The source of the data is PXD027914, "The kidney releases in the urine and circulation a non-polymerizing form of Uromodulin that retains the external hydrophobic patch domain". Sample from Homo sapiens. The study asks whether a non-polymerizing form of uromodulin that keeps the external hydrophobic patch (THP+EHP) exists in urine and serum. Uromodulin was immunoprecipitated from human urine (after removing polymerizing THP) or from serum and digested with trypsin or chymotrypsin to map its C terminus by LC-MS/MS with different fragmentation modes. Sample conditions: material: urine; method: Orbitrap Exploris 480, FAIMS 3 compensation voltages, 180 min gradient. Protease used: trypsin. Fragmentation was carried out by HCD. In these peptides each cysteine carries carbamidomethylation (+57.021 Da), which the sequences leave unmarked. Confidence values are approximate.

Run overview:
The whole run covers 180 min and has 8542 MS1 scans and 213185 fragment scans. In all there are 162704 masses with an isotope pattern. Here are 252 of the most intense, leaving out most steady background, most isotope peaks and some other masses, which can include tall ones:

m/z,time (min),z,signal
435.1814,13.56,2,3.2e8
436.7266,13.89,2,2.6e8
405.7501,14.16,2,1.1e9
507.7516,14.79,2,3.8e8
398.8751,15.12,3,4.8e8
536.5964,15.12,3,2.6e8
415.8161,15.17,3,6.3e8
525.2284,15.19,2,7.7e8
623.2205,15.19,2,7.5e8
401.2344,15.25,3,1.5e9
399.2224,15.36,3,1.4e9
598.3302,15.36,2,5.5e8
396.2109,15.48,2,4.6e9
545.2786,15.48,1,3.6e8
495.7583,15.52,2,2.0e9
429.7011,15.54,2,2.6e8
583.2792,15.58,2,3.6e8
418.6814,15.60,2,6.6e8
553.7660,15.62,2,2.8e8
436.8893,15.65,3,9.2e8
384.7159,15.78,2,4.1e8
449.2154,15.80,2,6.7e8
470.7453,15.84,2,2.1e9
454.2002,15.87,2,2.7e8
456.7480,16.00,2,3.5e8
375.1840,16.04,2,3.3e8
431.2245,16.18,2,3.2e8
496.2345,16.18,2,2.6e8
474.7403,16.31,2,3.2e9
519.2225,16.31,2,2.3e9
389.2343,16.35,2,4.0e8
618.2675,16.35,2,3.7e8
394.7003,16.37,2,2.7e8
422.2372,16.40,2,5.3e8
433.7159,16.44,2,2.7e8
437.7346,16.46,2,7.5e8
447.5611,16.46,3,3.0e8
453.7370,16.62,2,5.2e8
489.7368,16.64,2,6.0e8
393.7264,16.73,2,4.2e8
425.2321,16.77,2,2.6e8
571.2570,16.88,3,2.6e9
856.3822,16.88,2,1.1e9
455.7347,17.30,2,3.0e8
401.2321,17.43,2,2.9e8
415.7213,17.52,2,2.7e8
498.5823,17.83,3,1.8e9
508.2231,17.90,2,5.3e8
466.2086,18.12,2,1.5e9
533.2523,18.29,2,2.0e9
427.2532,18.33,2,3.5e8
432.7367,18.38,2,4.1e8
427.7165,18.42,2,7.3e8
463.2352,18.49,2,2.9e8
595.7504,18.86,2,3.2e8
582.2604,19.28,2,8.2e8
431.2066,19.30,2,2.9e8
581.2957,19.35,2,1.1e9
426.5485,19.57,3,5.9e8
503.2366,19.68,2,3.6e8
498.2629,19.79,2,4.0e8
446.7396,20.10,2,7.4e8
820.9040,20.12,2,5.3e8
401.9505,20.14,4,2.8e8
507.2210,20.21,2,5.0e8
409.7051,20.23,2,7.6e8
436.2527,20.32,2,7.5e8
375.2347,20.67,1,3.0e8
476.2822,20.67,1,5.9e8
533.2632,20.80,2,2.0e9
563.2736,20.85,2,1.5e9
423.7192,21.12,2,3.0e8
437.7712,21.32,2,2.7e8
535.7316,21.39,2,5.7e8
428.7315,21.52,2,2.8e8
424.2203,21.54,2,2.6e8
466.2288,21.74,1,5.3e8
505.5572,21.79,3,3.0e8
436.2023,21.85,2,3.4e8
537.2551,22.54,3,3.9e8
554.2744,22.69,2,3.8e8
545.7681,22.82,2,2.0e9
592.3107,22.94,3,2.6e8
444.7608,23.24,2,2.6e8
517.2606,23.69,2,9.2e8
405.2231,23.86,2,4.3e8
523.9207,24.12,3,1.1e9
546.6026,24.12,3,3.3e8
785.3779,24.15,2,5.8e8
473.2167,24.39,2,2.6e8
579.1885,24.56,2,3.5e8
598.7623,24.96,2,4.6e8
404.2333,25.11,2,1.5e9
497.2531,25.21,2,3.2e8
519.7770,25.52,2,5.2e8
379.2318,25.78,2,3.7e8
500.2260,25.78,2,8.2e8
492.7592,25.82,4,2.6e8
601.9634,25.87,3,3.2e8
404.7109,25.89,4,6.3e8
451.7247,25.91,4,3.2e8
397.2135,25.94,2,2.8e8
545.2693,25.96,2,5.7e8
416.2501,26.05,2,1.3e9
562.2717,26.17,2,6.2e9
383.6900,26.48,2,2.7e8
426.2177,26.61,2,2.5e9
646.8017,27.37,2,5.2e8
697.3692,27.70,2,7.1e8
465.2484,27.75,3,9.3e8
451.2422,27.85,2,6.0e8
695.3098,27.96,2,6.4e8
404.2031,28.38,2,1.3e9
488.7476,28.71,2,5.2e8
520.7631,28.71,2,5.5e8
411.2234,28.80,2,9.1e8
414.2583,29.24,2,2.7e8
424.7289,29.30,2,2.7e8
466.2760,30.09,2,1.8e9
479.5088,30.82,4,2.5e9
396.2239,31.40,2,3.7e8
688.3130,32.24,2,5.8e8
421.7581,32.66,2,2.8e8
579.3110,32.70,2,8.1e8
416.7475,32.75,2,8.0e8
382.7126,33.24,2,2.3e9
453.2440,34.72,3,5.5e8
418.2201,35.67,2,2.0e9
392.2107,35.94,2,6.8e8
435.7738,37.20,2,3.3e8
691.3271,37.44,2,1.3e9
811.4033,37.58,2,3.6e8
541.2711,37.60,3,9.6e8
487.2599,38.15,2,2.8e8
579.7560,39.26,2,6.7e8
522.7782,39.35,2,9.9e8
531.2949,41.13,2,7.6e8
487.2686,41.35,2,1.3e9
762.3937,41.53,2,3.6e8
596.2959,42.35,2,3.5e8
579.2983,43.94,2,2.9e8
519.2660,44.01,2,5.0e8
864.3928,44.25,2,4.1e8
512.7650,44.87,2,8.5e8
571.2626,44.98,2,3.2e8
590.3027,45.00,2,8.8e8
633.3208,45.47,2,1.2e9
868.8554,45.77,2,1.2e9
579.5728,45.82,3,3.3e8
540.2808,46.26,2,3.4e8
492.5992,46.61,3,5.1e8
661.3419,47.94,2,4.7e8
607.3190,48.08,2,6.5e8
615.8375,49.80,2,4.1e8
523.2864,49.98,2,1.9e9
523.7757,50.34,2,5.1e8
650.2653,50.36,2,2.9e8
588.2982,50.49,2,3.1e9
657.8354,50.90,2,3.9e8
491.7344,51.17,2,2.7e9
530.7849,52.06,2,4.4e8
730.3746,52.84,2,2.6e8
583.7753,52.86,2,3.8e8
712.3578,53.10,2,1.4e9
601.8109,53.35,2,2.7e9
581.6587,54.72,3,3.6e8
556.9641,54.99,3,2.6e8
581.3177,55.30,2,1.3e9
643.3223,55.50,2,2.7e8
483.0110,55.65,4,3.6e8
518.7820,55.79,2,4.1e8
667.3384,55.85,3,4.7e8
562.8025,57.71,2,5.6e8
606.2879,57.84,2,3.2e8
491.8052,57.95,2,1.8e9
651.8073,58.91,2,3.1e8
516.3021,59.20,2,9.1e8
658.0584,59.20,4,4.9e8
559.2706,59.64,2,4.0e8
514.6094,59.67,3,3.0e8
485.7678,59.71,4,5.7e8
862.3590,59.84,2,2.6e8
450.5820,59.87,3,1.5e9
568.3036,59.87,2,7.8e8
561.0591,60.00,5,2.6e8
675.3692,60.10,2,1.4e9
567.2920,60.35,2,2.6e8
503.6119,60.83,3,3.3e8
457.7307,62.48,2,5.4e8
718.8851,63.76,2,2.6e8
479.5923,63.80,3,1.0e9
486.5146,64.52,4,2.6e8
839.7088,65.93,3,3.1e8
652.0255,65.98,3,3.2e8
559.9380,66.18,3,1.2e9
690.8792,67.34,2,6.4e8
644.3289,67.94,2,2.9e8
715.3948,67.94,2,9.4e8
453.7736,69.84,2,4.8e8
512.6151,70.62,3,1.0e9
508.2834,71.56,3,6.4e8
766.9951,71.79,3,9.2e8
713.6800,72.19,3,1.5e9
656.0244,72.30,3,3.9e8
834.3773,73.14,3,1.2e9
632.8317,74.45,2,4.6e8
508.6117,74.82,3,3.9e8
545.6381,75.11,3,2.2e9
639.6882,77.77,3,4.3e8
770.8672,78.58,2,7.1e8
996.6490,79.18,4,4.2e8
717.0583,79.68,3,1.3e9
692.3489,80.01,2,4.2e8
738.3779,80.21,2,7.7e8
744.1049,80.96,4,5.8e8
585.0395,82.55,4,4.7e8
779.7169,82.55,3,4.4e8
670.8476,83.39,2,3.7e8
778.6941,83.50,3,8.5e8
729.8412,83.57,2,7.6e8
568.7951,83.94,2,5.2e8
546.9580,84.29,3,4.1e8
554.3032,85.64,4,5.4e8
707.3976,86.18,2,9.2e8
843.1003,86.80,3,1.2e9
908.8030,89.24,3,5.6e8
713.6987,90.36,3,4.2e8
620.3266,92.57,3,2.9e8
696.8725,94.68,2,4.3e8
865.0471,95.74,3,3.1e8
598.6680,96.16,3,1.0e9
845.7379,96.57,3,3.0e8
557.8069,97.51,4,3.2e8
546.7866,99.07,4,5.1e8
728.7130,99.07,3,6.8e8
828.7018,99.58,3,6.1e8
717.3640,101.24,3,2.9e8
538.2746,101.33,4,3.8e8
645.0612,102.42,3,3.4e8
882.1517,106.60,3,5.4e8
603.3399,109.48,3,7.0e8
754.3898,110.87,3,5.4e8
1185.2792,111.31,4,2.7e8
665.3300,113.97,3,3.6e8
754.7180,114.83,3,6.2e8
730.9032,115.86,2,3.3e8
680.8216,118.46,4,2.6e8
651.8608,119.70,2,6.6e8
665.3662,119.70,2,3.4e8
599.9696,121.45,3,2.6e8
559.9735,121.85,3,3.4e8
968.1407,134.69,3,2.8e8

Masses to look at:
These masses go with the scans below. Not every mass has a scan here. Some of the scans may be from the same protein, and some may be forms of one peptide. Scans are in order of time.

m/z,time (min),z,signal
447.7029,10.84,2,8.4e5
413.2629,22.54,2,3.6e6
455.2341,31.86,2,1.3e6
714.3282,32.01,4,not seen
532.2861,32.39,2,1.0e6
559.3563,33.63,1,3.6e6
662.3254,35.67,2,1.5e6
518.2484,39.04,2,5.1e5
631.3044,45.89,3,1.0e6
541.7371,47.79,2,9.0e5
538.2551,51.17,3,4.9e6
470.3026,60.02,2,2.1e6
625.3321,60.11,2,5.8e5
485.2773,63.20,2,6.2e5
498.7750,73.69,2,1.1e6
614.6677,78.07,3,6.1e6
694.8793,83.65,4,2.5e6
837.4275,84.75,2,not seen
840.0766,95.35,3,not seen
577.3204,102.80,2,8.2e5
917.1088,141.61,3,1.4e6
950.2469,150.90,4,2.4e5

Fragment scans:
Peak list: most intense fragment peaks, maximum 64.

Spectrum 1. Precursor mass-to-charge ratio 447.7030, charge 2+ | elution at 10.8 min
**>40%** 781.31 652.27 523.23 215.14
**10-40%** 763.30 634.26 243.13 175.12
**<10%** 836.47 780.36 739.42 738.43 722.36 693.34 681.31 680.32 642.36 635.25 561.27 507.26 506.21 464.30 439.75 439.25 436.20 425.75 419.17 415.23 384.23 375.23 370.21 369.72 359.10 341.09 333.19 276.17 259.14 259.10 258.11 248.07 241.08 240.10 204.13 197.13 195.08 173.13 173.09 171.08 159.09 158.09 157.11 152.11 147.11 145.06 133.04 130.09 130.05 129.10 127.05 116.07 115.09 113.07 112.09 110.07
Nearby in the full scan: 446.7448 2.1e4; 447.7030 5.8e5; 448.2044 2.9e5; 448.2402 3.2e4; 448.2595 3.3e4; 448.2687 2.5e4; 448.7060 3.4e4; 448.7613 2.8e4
Fragment assignments: y1+ at 175.12, y2+ at 276.17, y3+ at 436.20, y4+ at 523.23, y5+ at 652.27, y6+ at 781.31, b2+ at 243.13, y1-H2O+ at 157.11, y1-NH3+ at 158.09, y2-NH3+ at 259.14, y3-NH3+ at 419.17, y4-NH3+ at 506.21, y5-H2O+ at 634.26, y6-H2O+ at 763.30, a2+ at 215.14, SC internal at 248.07, R-NH3 immonium at 112.09, C(cam) immonium at 133.04
Proposed peptide: LEESCTR
How sure: confident
Source protein: Complement C3 (C3, P01024)

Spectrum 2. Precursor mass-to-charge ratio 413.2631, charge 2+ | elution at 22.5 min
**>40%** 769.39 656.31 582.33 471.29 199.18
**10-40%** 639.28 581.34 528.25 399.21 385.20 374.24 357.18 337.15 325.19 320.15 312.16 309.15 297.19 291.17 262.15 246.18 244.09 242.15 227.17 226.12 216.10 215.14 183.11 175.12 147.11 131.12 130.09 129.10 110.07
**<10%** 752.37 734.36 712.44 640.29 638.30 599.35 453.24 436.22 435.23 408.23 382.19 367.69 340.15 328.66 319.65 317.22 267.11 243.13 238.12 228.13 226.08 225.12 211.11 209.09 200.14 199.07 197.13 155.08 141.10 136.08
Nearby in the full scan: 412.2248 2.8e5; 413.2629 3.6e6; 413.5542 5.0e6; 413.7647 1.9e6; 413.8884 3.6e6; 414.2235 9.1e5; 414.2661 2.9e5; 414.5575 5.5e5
Fragment assignments: y1+ at 147.11, y2+ at 246.18, y3+ at 317.22, y4+ at 374.24, y5+ at 471.29, y6+ at 599.35, y7+ at 712.44, b2+ at 227.17, y1-H2O+ at 129.10, y1-NH3+ at 130.09, y6-NH3+ at 582.33, a2+ at 199.18, PGA internal at 226.12, GAV internal at 228.13, PGAV internal at 325.19
Proposed peptide: LIQPGAVK
How sure: confident
Source protein: Complement C3 (C3, P01024)

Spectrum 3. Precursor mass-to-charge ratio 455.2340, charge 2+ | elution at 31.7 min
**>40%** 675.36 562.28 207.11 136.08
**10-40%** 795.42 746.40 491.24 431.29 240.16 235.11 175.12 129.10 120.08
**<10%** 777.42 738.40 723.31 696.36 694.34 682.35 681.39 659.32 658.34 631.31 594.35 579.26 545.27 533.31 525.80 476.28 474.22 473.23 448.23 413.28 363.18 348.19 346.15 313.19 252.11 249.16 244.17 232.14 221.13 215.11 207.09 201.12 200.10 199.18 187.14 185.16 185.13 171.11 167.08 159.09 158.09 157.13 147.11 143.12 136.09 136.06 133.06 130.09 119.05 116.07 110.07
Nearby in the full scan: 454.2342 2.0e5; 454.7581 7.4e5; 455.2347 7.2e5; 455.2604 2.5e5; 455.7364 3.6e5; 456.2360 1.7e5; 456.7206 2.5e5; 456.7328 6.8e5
Fragment assignments: y1+ at 175.12, y2+ at 232.14, y3+ at 363.18, y4+ at 491.24, y5+ at 562.28, y6+ at 675.36, y7+ at 746.40, b2+ at 235.11, b3+ at 348.19, y1-NH3+ at 158.09, y2-NH3+ at 215.11, y3-NH3+ at 346.15, y4-H2O+ at 473.23, y4-NH3+ at 474.22, a2+ at 207.11, AL-CO internal at 157.13, AL internal at 185.13, AQ internal at 200.10, LAQ internal at 313.19, Y immonium at 136.08
Proposed peptide: YALAQMGR
How sure: confident
Source protein: Complement C3 (C3, P01024)

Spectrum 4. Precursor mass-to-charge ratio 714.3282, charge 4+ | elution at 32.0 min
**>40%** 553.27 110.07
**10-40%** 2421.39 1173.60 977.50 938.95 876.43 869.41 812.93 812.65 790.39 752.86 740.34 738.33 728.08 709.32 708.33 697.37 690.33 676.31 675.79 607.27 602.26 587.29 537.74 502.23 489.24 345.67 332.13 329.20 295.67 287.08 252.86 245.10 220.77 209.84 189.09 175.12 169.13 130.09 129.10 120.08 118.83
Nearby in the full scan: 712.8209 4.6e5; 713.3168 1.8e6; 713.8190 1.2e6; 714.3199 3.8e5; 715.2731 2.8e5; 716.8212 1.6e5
Fragment assignments: y1+ at 175.12, y5+ at 553.27, y6+ at 690.33, y6++ at 345.67, y8+ at 876.43, y9+ at 977.50, y9++ at 489.24, y11+ at 1173.60, y14++ at 752.86, b7+ at 738.33, b9++ at 502.23, b10++ at 537.74, b11++ at 602.26, b12++ at 675.79, a2+ at 189.09, PM(+15.99) internal at 245.10, PM(+15.99)S internal at 332.13, H immonium at 110.07, F immonium at 120.08
Proposed peptide: SEHGAQQHQAEFPM(+15.99)SPVTSVHGGTYR
How sure: fairly confident
Source protein: Leukocyte immunoglobulin-like receptor subfamily B member 4 (LILRB4, Q8NHJ6)

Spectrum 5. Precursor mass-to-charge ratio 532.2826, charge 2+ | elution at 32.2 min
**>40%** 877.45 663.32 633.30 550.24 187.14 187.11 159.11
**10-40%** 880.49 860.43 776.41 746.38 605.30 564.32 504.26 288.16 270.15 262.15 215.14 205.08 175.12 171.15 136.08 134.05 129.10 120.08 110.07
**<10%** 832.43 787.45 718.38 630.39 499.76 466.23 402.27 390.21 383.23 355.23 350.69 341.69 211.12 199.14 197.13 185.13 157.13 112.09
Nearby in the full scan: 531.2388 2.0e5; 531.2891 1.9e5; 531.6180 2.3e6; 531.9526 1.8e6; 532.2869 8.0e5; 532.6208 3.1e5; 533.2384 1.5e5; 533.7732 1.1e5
Fragment assignments: y1+ at 175.12, y2+ at 262.15, y3+ at 390.21, y4+ at 550.24, y5+ at 663.32, y6+ at 776.41, y7+ at 877.45, b2+ at 187.11, b3+ at 288.16, y7-NH3+ at 860.43, b3-H2O+ at 270.15, b4-H2O+ at 383.23, a2+ at 159.11, TL-CO internal at 187.14, TL-H2O internal at 197.13, TL internal at 215.14, R-NH3 immonium at 112.09
Proposed peptide: SVTLLCQSR
How sure: confident
Source protein: Leukocyte immunoglobulin-like receptor subfamily B member 4 (LILRB4, Q8NHJ6)

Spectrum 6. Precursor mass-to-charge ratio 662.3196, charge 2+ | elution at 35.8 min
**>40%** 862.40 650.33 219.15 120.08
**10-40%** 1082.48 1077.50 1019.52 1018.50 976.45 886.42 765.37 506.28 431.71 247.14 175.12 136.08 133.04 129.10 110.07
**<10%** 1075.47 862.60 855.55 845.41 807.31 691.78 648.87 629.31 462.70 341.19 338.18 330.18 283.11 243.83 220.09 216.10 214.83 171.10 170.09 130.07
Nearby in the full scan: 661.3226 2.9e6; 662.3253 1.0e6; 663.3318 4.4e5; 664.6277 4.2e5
Fragment assignments: y1+ at 175.12, y2+ at 338.18, y4+ at 506.28, y6+ at 650.33, y8+ at 862.40, y8++ at 431.71, y9+ at 976.45, y10+ at 1077.50, b2+ at 247.14, b3-H2O+ at 330.18, a2+ at 219.15, TN internal at 216.10, F immonium at 120.08, Y immonium at 136.08
Proposed peptide: FVTNPDGSPAYR
How sure: confident
Source protein: Complement C3 (C3, P01024)

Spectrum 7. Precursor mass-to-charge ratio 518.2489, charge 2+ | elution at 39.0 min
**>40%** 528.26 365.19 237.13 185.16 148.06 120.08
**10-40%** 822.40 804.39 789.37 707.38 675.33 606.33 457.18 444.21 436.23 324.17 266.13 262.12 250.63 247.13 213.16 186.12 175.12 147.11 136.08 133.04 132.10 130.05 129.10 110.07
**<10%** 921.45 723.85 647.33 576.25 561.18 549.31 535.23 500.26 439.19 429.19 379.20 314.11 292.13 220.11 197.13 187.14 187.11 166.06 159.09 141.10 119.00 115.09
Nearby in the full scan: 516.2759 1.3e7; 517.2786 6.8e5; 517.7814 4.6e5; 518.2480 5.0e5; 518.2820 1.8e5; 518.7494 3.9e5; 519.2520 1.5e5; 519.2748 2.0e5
Fragment assignments: y1+ at 148.06, y2+ at 247.13, b2+ at 237.13, b3+ at 365.19, b4+ at 528.26, b5+ at 675.33, b6+ at 789.37, y1-H2O+ at 130.05, a4+ at 500.26, a5+ at 647.33, FN internal at 262.12, HQ internal at 266.13, QY internal at 292.13, HQYF internal at 576.25, H immonium at 110.07, F immonium at 120.08, Y immonium at 136.08
Proposed peptide: VHQYFNVE
How sure: confident
Source protein: Complement C3 (C3, P01024)

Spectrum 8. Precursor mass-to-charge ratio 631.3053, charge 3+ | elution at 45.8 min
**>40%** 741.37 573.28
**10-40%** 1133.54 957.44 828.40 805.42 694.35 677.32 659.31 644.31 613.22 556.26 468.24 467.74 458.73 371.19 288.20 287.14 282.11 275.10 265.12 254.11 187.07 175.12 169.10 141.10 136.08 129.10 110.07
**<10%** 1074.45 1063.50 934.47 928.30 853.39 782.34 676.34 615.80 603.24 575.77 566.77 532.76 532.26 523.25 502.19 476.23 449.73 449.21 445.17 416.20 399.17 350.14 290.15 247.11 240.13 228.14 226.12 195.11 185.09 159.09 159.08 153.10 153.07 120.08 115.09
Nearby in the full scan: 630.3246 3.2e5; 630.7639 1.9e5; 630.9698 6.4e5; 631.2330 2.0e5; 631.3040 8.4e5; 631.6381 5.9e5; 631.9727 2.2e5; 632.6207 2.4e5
Fragment assignments: y1+ at 175.12, y2+ at 290.15, y3+ at 476.23, y4+ at 573.28, y4++ at 287.14, y5+ at 644.31, y6+ at 741.37, y6++ at 371.19, y7+ at 828.40, y8+ at 957.44, b3+ at 449.21, b5+ at 677.32, b6+ at 805.42, b7+ at 934.47, b7++ at 467.74, b8+ at 1063.50, b8++ at 532.26, b9++ at 575.77, y4-NH3+ at 556.26, b2-H2O+ at 275.10, b5-H2O+ at 659.31, b7-H2O++ at 458.73, b8-H2O++ at 523.25, b9-H2O++ at 566.77, a2+ at 265.12, PA-CO internal at 141.10, PA internal at 169.10, SP internal at 185.09, PWD internal at 399.17, Y immonium at 136.08, W immonium at 159.09, b7++ isotope at 468.24, b8++ isotope at 532.76
Proposed peptide: EYRLDKEESPAPWDR isolated at M+1
How sure: confident
Source protein: Leukocyte immunoglobulin-like receptor subfamily B member 4 (LILRB4, Q8NHJ6)

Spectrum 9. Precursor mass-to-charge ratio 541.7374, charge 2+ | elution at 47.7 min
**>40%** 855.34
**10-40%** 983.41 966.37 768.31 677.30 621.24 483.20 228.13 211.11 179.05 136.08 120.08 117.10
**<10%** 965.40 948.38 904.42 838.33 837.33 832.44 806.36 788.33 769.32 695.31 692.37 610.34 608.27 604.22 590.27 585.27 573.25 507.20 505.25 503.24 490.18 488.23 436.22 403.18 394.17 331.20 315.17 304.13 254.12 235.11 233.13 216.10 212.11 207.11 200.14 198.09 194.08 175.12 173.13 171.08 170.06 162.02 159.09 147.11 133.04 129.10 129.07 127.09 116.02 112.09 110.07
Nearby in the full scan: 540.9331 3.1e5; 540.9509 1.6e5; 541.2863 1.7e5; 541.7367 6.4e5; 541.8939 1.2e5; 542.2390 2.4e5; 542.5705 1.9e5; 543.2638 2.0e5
Fragment assignments: y1+ at 179.05, y4+ at 507.20, y5+ at 621.24, y6+ at 768.31, y7+ at 855.34, y8+ at 983.41, b2+ at 228.13, b3+ at 315.17, b8+ at 904.42, y4-NH3+ at 490.18, y5-NH3+ at 604.22, y7-H2O+ at 837.33, y7-NH3+ at 838.33, y8-H2O+ at 965.40, y8-NH3+ at 966.37, y8-H2O++ at 483.20, b2-NH3+ at 211.11, a2+ at 200.14, QS-H2O internal at 198.09, SF-CO internal at 207.11, QS internal at 216.10, SF internal at 235.11, SFNR internal at 505.25, R-NH3 immonium at 112.09, F immonium at 120.08, C(cam) immonium at 133.04
Proposed peptide: VQSFNRGDC
How sure: confident

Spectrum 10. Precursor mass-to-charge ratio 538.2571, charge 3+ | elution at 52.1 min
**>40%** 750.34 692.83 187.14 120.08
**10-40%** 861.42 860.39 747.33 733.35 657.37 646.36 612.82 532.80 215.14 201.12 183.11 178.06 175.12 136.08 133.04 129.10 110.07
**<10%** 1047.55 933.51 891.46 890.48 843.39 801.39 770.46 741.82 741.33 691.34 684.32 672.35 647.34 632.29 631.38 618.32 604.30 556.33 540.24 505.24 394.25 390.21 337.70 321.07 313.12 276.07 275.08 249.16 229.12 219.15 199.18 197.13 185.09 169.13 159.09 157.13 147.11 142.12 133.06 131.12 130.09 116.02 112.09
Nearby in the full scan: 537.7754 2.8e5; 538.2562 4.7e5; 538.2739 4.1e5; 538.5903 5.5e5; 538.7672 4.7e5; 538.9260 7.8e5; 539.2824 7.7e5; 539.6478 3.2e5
Fragment assignments: y1+ at 175.12, y5++ at 337.70, y6++ at 394.25, y8++ at 532.80, y9++ at 612.82, y10++ at 692.83, y11++ at 750.34, b2+ at 229.12, y4-NH3+ at 556.33, y5-NH3+ at 657.37, y6-NH3+ at 770.46, y7-NH3+ at 933.51, y8-NH3+ at 1047.55, y9-NH3++ at 604.30, y10-NH3++ at 684.32, y11-H2O++ at 741.33, y11-NH3++ at 741.82, a2+ at 201.12, R-NH3 immonium at 112.09, C(cam) immonium at 133.04, Y immonium at 136.08
Proposed peptide: LDCCNYITELRR
How sure: confident
Source protein: Complement C3 (C3, P01024)

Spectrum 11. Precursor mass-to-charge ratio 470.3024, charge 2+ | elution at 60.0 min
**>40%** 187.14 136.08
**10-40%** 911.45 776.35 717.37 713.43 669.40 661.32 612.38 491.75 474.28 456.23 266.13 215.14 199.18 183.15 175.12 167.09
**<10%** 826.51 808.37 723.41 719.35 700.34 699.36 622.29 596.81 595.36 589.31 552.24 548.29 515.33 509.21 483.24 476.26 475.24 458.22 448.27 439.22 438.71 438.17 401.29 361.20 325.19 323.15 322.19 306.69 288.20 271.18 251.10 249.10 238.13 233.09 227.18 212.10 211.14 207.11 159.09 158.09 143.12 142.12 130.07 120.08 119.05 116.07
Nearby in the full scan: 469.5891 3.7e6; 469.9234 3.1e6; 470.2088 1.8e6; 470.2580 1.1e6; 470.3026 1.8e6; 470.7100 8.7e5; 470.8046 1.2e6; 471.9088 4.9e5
Fragment assignments: y1+ at 175.12, y2+ at 288.20, y3+ at 401.29, y4+ at 515.33, y5+ at 612.38, y5++ at 306.69, y6+ at 713.43, y7+ at 826.51, b2+ at 227.18, y1-NH3+ at 158.09, y2-NH3+ at 271.18, y5-NH3+ at 595.36, a2+ at 199.18, PNI internal at 325.19
Proposed peptide: IITPNILR
How sure: confident
Source protein: Complement C3 (C3, P01024)

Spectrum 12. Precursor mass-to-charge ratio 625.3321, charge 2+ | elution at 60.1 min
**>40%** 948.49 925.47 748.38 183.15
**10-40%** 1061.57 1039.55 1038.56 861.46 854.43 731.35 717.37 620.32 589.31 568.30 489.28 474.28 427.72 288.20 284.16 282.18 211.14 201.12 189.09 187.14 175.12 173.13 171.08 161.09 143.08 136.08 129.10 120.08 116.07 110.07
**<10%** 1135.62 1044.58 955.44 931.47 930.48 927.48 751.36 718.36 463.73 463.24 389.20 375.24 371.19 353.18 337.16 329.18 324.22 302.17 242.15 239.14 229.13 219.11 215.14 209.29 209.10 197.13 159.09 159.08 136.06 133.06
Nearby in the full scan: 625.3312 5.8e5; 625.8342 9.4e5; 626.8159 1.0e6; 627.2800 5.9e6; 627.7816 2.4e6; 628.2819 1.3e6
Fragment assignments: none made
Proposed peptide: no peptide assigned

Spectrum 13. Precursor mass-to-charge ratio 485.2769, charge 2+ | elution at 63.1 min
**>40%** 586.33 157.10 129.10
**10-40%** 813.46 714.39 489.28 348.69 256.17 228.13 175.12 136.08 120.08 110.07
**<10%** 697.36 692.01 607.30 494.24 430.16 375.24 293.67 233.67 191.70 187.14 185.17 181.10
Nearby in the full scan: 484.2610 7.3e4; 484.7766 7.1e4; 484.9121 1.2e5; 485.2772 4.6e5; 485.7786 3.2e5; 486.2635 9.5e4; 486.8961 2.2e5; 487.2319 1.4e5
Fragment assignments: y1+ at 175.12, y4+ at 489.28, y5+ at 586.33, y5++ at 293.67, y8+ at 813.46, b2+ at 157.10, a2+ at 129.10, GGL internal at 228.13
Proposed peptide: VGGLGPKADR
How sure: fairly confident
Source protein: Gamma-tubulin complex component 6 (TUBGCP6, Q96RT7)

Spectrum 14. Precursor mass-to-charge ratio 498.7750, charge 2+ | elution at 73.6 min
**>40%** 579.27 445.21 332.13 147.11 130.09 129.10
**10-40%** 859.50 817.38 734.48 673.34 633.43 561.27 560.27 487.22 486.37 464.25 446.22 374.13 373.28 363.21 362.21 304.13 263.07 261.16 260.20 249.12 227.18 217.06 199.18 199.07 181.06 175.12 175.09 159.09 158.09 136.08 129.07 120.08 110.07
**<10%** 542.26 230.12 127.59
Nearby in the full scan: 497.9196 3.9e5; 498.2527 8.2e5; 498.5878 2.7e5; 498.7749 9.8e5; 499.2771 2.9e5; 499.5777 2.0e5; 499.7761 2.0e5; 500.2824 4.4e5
Fragment assignments: y1+ at 147.11, y2+ at 260.20, y3+ at 373.28, y4+ at 486.37, y5+ at 633.43, y6+ at 734.48, b2+ at 263.07, y1-H2O+ at 129.10, y1-NH3+ at 130.09, b2-CH4SO+ at 199.07, b5-CH4SO+ at 560.27, TFL internal at 362.21, F immonium at 120.08
Proposed peptide: M(+15.99)DTFLLIK
How sure: confident
Source protein: Leukocyte immunoglobulin-like receptor subfamily B member 4 (LILRB4, Q8NHJ6)

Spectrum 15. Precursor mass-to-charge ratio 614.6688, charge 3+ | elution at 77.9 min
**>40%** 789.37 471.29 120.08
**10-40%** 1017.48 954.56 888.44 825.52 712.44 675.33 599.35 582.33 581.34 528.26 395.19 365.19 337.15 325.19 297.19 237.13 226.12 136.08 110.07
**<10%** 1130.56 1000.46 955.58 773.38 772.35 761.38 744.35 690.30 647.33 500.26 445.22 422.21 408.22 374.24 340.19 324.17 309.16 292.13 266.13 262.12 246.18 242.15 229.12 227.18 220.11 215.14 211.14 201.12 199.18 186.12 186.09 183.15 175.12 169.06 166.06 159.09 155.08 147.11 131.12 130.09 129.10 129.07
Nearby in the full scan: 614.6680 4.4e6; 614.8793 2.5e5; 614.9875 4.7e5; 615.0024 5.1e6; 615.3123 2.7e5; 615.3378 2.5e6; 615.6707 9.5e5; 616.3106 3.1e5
Against scan 7, the neutral mass is about 806.50 Da heavier. Recurring here: scan 7's b2+, b3+, b4+, b5+ and b6+. Moved by the same mass: scan 7's y1+ to 954.56 (y9+ here).
Fragment assignments: y1+ at 147.11, y2+ at 246.18, y4+ at 374.24, y5+ at 471.29, y6+ at 599.35, y7+ at 712.44, y8+ at 825.52, y9+ at 954.56, b2+ at 237.13, b3+ at 365.19, b4+ at 528.26, b5+ at 675.33, b6+ at 789.37, b6++ at 395.19, b7+ at 888.44, b8+ at 1017.48, b9+ at 1130.56, y1-H2O+ at 129.10, y1-NH3+ at 130.09, y6-NH3+ at 582.33, b6-NH3+ at 772.35, b8-NH3+ at 1000.46, a4+ at 500.26, a5+ at 647.33, GA internal at 129.07, PG internal at 155.08, LI-CO internal at 199.18, VE-CO internal at 201.12, QP internal at 226.12, LI internal at 227.18, VE internal at 229.12, IQ internal at 242.15, FN internal at 262.12, HQ internal at 266.13, QY internal at 292.13, PGAV internal at 325.19, H immonium at 110.07, F immonium at 120.08, Y immonium at 136.08
Proposed peptide: VHQYFNVELIQPGAVK
How sure: confident
Source protein: Complement C3 (C3, P01024)

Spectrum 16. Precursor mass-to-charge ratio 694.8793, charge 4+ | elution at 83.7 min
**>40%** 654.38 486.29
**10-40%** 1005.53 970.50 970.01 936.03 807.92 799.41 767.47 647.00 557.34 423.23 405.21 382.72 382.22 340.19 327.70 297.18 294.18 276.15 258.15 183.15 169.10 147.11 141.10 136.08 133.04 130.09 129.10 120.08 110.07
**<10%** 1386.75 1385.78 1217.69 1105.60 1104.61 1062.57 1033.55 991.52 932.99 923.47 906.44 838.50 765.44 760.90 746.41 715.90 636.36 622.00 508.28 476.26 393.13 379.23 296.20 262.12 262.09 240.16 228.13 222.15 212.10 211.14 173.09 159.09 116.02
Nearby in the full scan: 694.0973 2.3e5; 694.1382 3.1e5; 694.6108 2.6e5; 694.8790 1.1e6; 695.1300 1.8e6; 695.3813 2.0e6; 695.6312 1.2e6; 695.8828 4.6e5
Fragment assignments: none made
Proposed peptide: no reliable match

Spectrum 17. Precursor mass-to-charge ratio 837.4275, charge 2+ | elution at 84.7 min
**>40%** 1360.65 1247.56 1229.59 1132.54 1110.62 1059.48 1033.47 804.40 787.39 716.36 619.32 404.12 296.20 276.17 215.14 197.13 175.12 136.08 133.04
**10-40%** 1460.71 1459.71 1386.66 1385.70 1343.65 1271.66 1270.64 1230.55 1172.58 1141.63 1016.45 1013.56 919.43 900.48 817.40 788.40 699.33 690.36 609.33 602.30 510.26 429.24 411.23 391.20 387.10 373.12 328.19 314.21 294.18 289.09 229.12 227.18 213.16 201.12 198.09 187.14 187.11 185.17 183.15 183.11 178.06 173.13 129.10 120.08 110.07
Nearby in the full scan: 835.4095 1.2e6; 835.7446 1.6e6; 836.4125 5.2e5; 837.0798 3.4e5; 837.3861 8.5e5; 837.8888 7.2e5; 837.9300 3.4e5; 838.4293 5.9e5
Fragment assignments: y1+ at 175.12, y5+ at 619.32, y6+ at 690.36, y7+ at 804.40, y8+ at 919.43, y9+ at 1033.47, y10+ at 1132.54, y11+ at 1247.56, y12+ at 1360.65, y13+ at 1459.71, b2+ at 215.14, b3+ at 314.21, y5-NH3+ at 602.30, b2-H2O+ at 197.13, b3-H2O+ at 296.20, a2+ at 187.14, TV-CO internal at 173.13, TV-H2O internal at 183.11, VL-CO internal at 185.17, TV internal at 201.12, VL internal at 213.16, LD internal at 229.12, VLD internal at 328.19, TVLD internal at 429.24, F immonium at 120.08, y13+ isotope at 1460.71
Proposed peptide: ITVLDVNDNAPAFER
How sure: confident
Source protein: Protocadherin alpha-3 (PCDHA3, Q9Y5H8)

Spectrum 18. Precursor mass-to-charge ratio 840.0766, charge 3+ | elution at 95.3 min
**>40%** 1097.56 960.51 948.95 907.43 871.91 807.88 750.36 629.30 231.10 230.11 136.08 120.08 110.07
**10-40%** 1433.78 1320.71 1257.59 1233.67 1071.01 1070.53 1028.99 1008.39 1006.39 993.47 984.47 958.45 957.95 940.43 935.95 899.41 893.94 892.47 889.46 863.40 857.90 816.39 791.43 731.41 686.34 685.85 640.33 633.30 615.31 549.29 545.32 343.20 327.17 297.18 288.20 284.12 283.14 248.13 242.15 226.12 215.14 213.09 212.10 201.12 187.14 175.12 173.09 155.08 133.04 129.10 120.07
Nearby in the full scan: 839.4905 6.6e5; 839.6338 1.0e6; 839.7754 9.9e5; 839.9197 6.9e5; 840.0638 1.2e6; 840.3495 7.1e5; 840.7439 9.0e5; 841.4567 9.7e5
Fragment assignments: none made
Proposed peptide: unassigned

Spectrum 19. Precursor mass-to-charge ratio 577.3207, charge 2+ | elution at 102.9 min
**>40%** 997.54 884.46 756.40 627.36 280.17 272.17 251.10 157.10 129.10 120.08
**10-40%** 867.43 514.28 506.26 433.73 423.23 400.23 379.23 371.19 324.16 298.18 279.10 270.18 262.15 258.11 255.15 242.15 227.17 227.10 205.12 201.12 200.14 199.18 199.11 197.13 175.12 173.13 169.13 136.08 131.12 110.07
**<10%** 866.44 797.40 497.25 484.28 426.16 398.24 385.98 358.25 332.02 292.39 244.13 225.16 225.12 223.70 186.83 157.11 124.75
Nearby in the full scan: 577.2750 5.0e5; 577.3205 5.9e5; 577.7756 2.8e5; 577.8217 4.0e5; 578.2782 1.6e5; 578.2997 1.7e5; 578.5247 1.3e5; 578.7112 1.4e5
Fragment assignments: y1+ at 175.12, y2+ at 272.17, y7+ at 756.40, y8+ at 884.46, y9+ at 997.54, b1+ at 157.10, b2+ at 270.18, b3+ at 398.24, y1-H2O+ at 157.11, y2-NH3+ at 255.15, y8-H2O+ at 866.44, y8-NH3+ at 867.43, y8-H2O++ at 433.73, a1+ at 129.10, EP-CO internal at 199.11, EP internal at 227.10, LQ internal at 242.15, AGE internal at 258.11, LAGE internal at 371.19
Proposed peptide: (+43.01)-ILQNLAGEPR
How sure: fairly confident
Source protein: Protein unc-80 homolog (UNC80, Q8N2C7)

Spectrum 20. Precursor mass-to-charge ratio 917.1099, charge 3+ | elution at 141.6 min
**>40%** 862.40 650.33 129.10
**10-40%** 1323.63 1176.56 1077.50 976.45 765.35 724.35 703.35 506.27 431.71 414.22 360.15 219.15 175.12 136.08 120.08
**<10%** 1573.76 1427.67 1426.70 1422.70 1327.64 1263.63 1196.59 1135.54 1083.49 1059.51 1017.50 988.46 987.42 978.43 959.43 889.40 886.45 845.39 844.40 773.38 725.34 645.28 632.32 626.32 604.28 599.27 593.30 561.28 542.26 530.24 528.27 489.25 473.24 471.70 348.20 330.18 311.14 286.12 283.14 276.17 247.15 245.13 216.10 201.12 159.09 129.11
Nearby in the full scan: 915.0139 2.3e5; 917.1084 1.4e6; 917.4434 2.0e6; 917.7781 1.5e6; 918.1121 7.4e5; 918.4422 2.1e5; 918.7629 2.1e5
Against scan 6, this peptide measures about 1425.68 Da heavier. Recurring here: that scan's y1+, y4+, y6+, y8+, y8++, y9+ and y10+.
Fragment assignments: y1+ at 175.12, y4+ at 506.27, y6+ at 650.33, y7+ at 765.35, y8+ at 862.40, y8++ at 431.71, y9+ at 976.45, y10+ at 1077.50, y11+ at 1176.56, y12+ at 1323.63, y13+ at 1422.70, b2+ at 311.14, b5+ at 593.30, b6+ at 724.35, b9+ at 1083.49, b10+ at 1196.59, b11+ at 1327.64, b12+ at 1426.70, b13+ at 1573.76, y4-NH3+ at 489.25, y4-NH3++ at 245.13, y6-H2O+ at 632.32, y8-H2O+ at 844.40, y8-NH3+ at 845.39, y9-NH3+ at 959.43, y13-NH3++ at 703.35, a2+ at 283.14, VT internal at 201.12, TN internal at 216.10, VF-CO internal at 219.15, VF internal at 247.15, FK internal at 276.17, PGM internal at 286.12, PFD internal at 360.15, KPGM internal at 414.22, PFDL internal at 473.24, PFDLM internal at 604.28, F immonium at 120.08, R immonium at 129.11, Y immonium at 136.08
Proposed peptide: YFKPGMPFDLMVFVTNPDGSPAYR
How sure: confident
Source protein: Complement C3 (C3, P01024)

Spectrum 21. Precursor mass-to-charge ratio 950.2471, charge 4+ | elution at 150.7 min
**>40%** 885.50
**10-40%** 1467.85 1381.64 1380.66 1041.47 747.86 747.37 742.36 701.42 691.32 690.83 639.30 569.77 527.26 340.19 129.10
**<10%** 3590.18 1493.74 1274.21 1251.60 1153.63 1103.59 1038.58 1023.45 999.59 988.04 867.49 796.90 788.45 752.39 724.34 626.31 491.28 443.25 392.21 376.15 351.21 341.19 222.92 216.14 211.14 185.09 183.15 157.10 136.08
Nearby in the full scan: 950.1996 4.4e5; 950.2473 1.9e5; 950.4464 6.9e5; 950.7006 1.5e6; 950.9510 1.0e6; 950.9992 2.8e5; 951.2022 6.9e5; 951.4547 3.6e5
Fragment assignments: y4+ at 392.21, y5+ at 491.28, y7+ at 701.42, y7++ at 351.21, y8+ at 788.45, y9+ at 885.50, y9++ at 443.25, y15+ at 1467.85, y22++ at 1103.59, y25++ at 1274.21, b2+ at 185.09, b4+ at 341.19, b5+ at 527.26, b7+ at 742.36, b10+ at 1041.47, b12+ at 1251.60, b13+ at 1380.66, b14+ at 1493.74, y1-H2O+ at 129.10, y9-H2O+ at 867.49, b7-H2O+ at 724.34, b10-H2O+ at 1023.45, a2+ at 157.10, PL-CO internal at 183.15, PL internal at 211.14, SK internal at 216.14, PLE internal at 340.19, PSDPLE internal at 639.30, Y immonium at 136.08
Proposed peptide: SPVGWSQPSDPLELVMTGAYSKPTLSALPSPLVTSGK
How sure: fairly confident
Source protein: Leukocyte immunoglobulin-like receptor subfamily B member 4 (LILRB4, Q8NHJ6)

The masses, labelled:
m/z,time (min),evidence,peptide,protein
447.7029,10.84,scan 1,LEESCTR,C3
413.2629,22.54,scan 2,LIQPGAVK,C3
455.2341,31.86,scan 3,YALAQMGR,C3
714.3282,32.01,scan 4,SEHGAQQHQAEFPM(+15.99)SPVTSVHGGTYR,LILRB4
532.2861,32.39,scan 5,SVTLLCQSR,LILRB4
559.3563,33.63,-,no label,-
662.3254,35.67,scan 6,FVTNPDGSPAYR,C3
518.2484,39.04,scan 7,VHQYFNVE,C3
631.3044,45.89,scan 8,EYRLDKEESPAPWDR isolated at M+1,LILRB4
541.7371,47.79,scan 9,VQSFNRGDC,-
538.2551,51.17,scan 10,LDCCNYITELRR,C3
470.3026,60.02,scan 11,IITPNILR,C3
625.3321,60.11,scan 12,no label,-
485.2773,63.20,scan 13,VGGLGPKADR,TUBGCP6
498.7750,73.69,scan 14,M(+15.99)DTFLLIK,LILRB4
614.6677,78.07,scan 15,VHQYFNVELIQPGAVK,C3
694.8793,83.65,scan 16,no label,-
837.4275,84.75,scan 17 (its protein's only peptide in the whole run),ITVLDVNDNAPAFER,PCDHA3 (rests on one peptide)
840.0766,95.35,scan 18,no label,-
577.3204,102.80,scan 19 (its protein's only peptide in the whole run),(+43.01)-ILQNLAGEPR,UNC80 (rests on one peptide)
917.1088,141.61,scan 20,YFKPGMPFDLMVFVTNPDGSPAYR,C3
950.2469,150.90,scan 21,SPVGWSQPSDPLELVMTGAYSKPTLSALPSPLVTSGK,LILRB4

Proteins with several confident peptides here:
- Scans 1, 2, 3, 6, 7, 10, 11, 15 and 20: 9 peptides of Complement C3 (C3, P01024). These scans cover residues 28-35, 363-386, 725-736, 1194-1201, 1463-1478 and 1485-1491 of its 1663 residues.
- Scans 4, 5, 8, 14 and 21: 5 peptides of Leukocyte immunoglobulin-like receptor subfamily B member 4 (LILRB4, Q8NHJ6). These scans cover residues 57-71, 102-147, 150-157 and 169-194 of its 448 residues.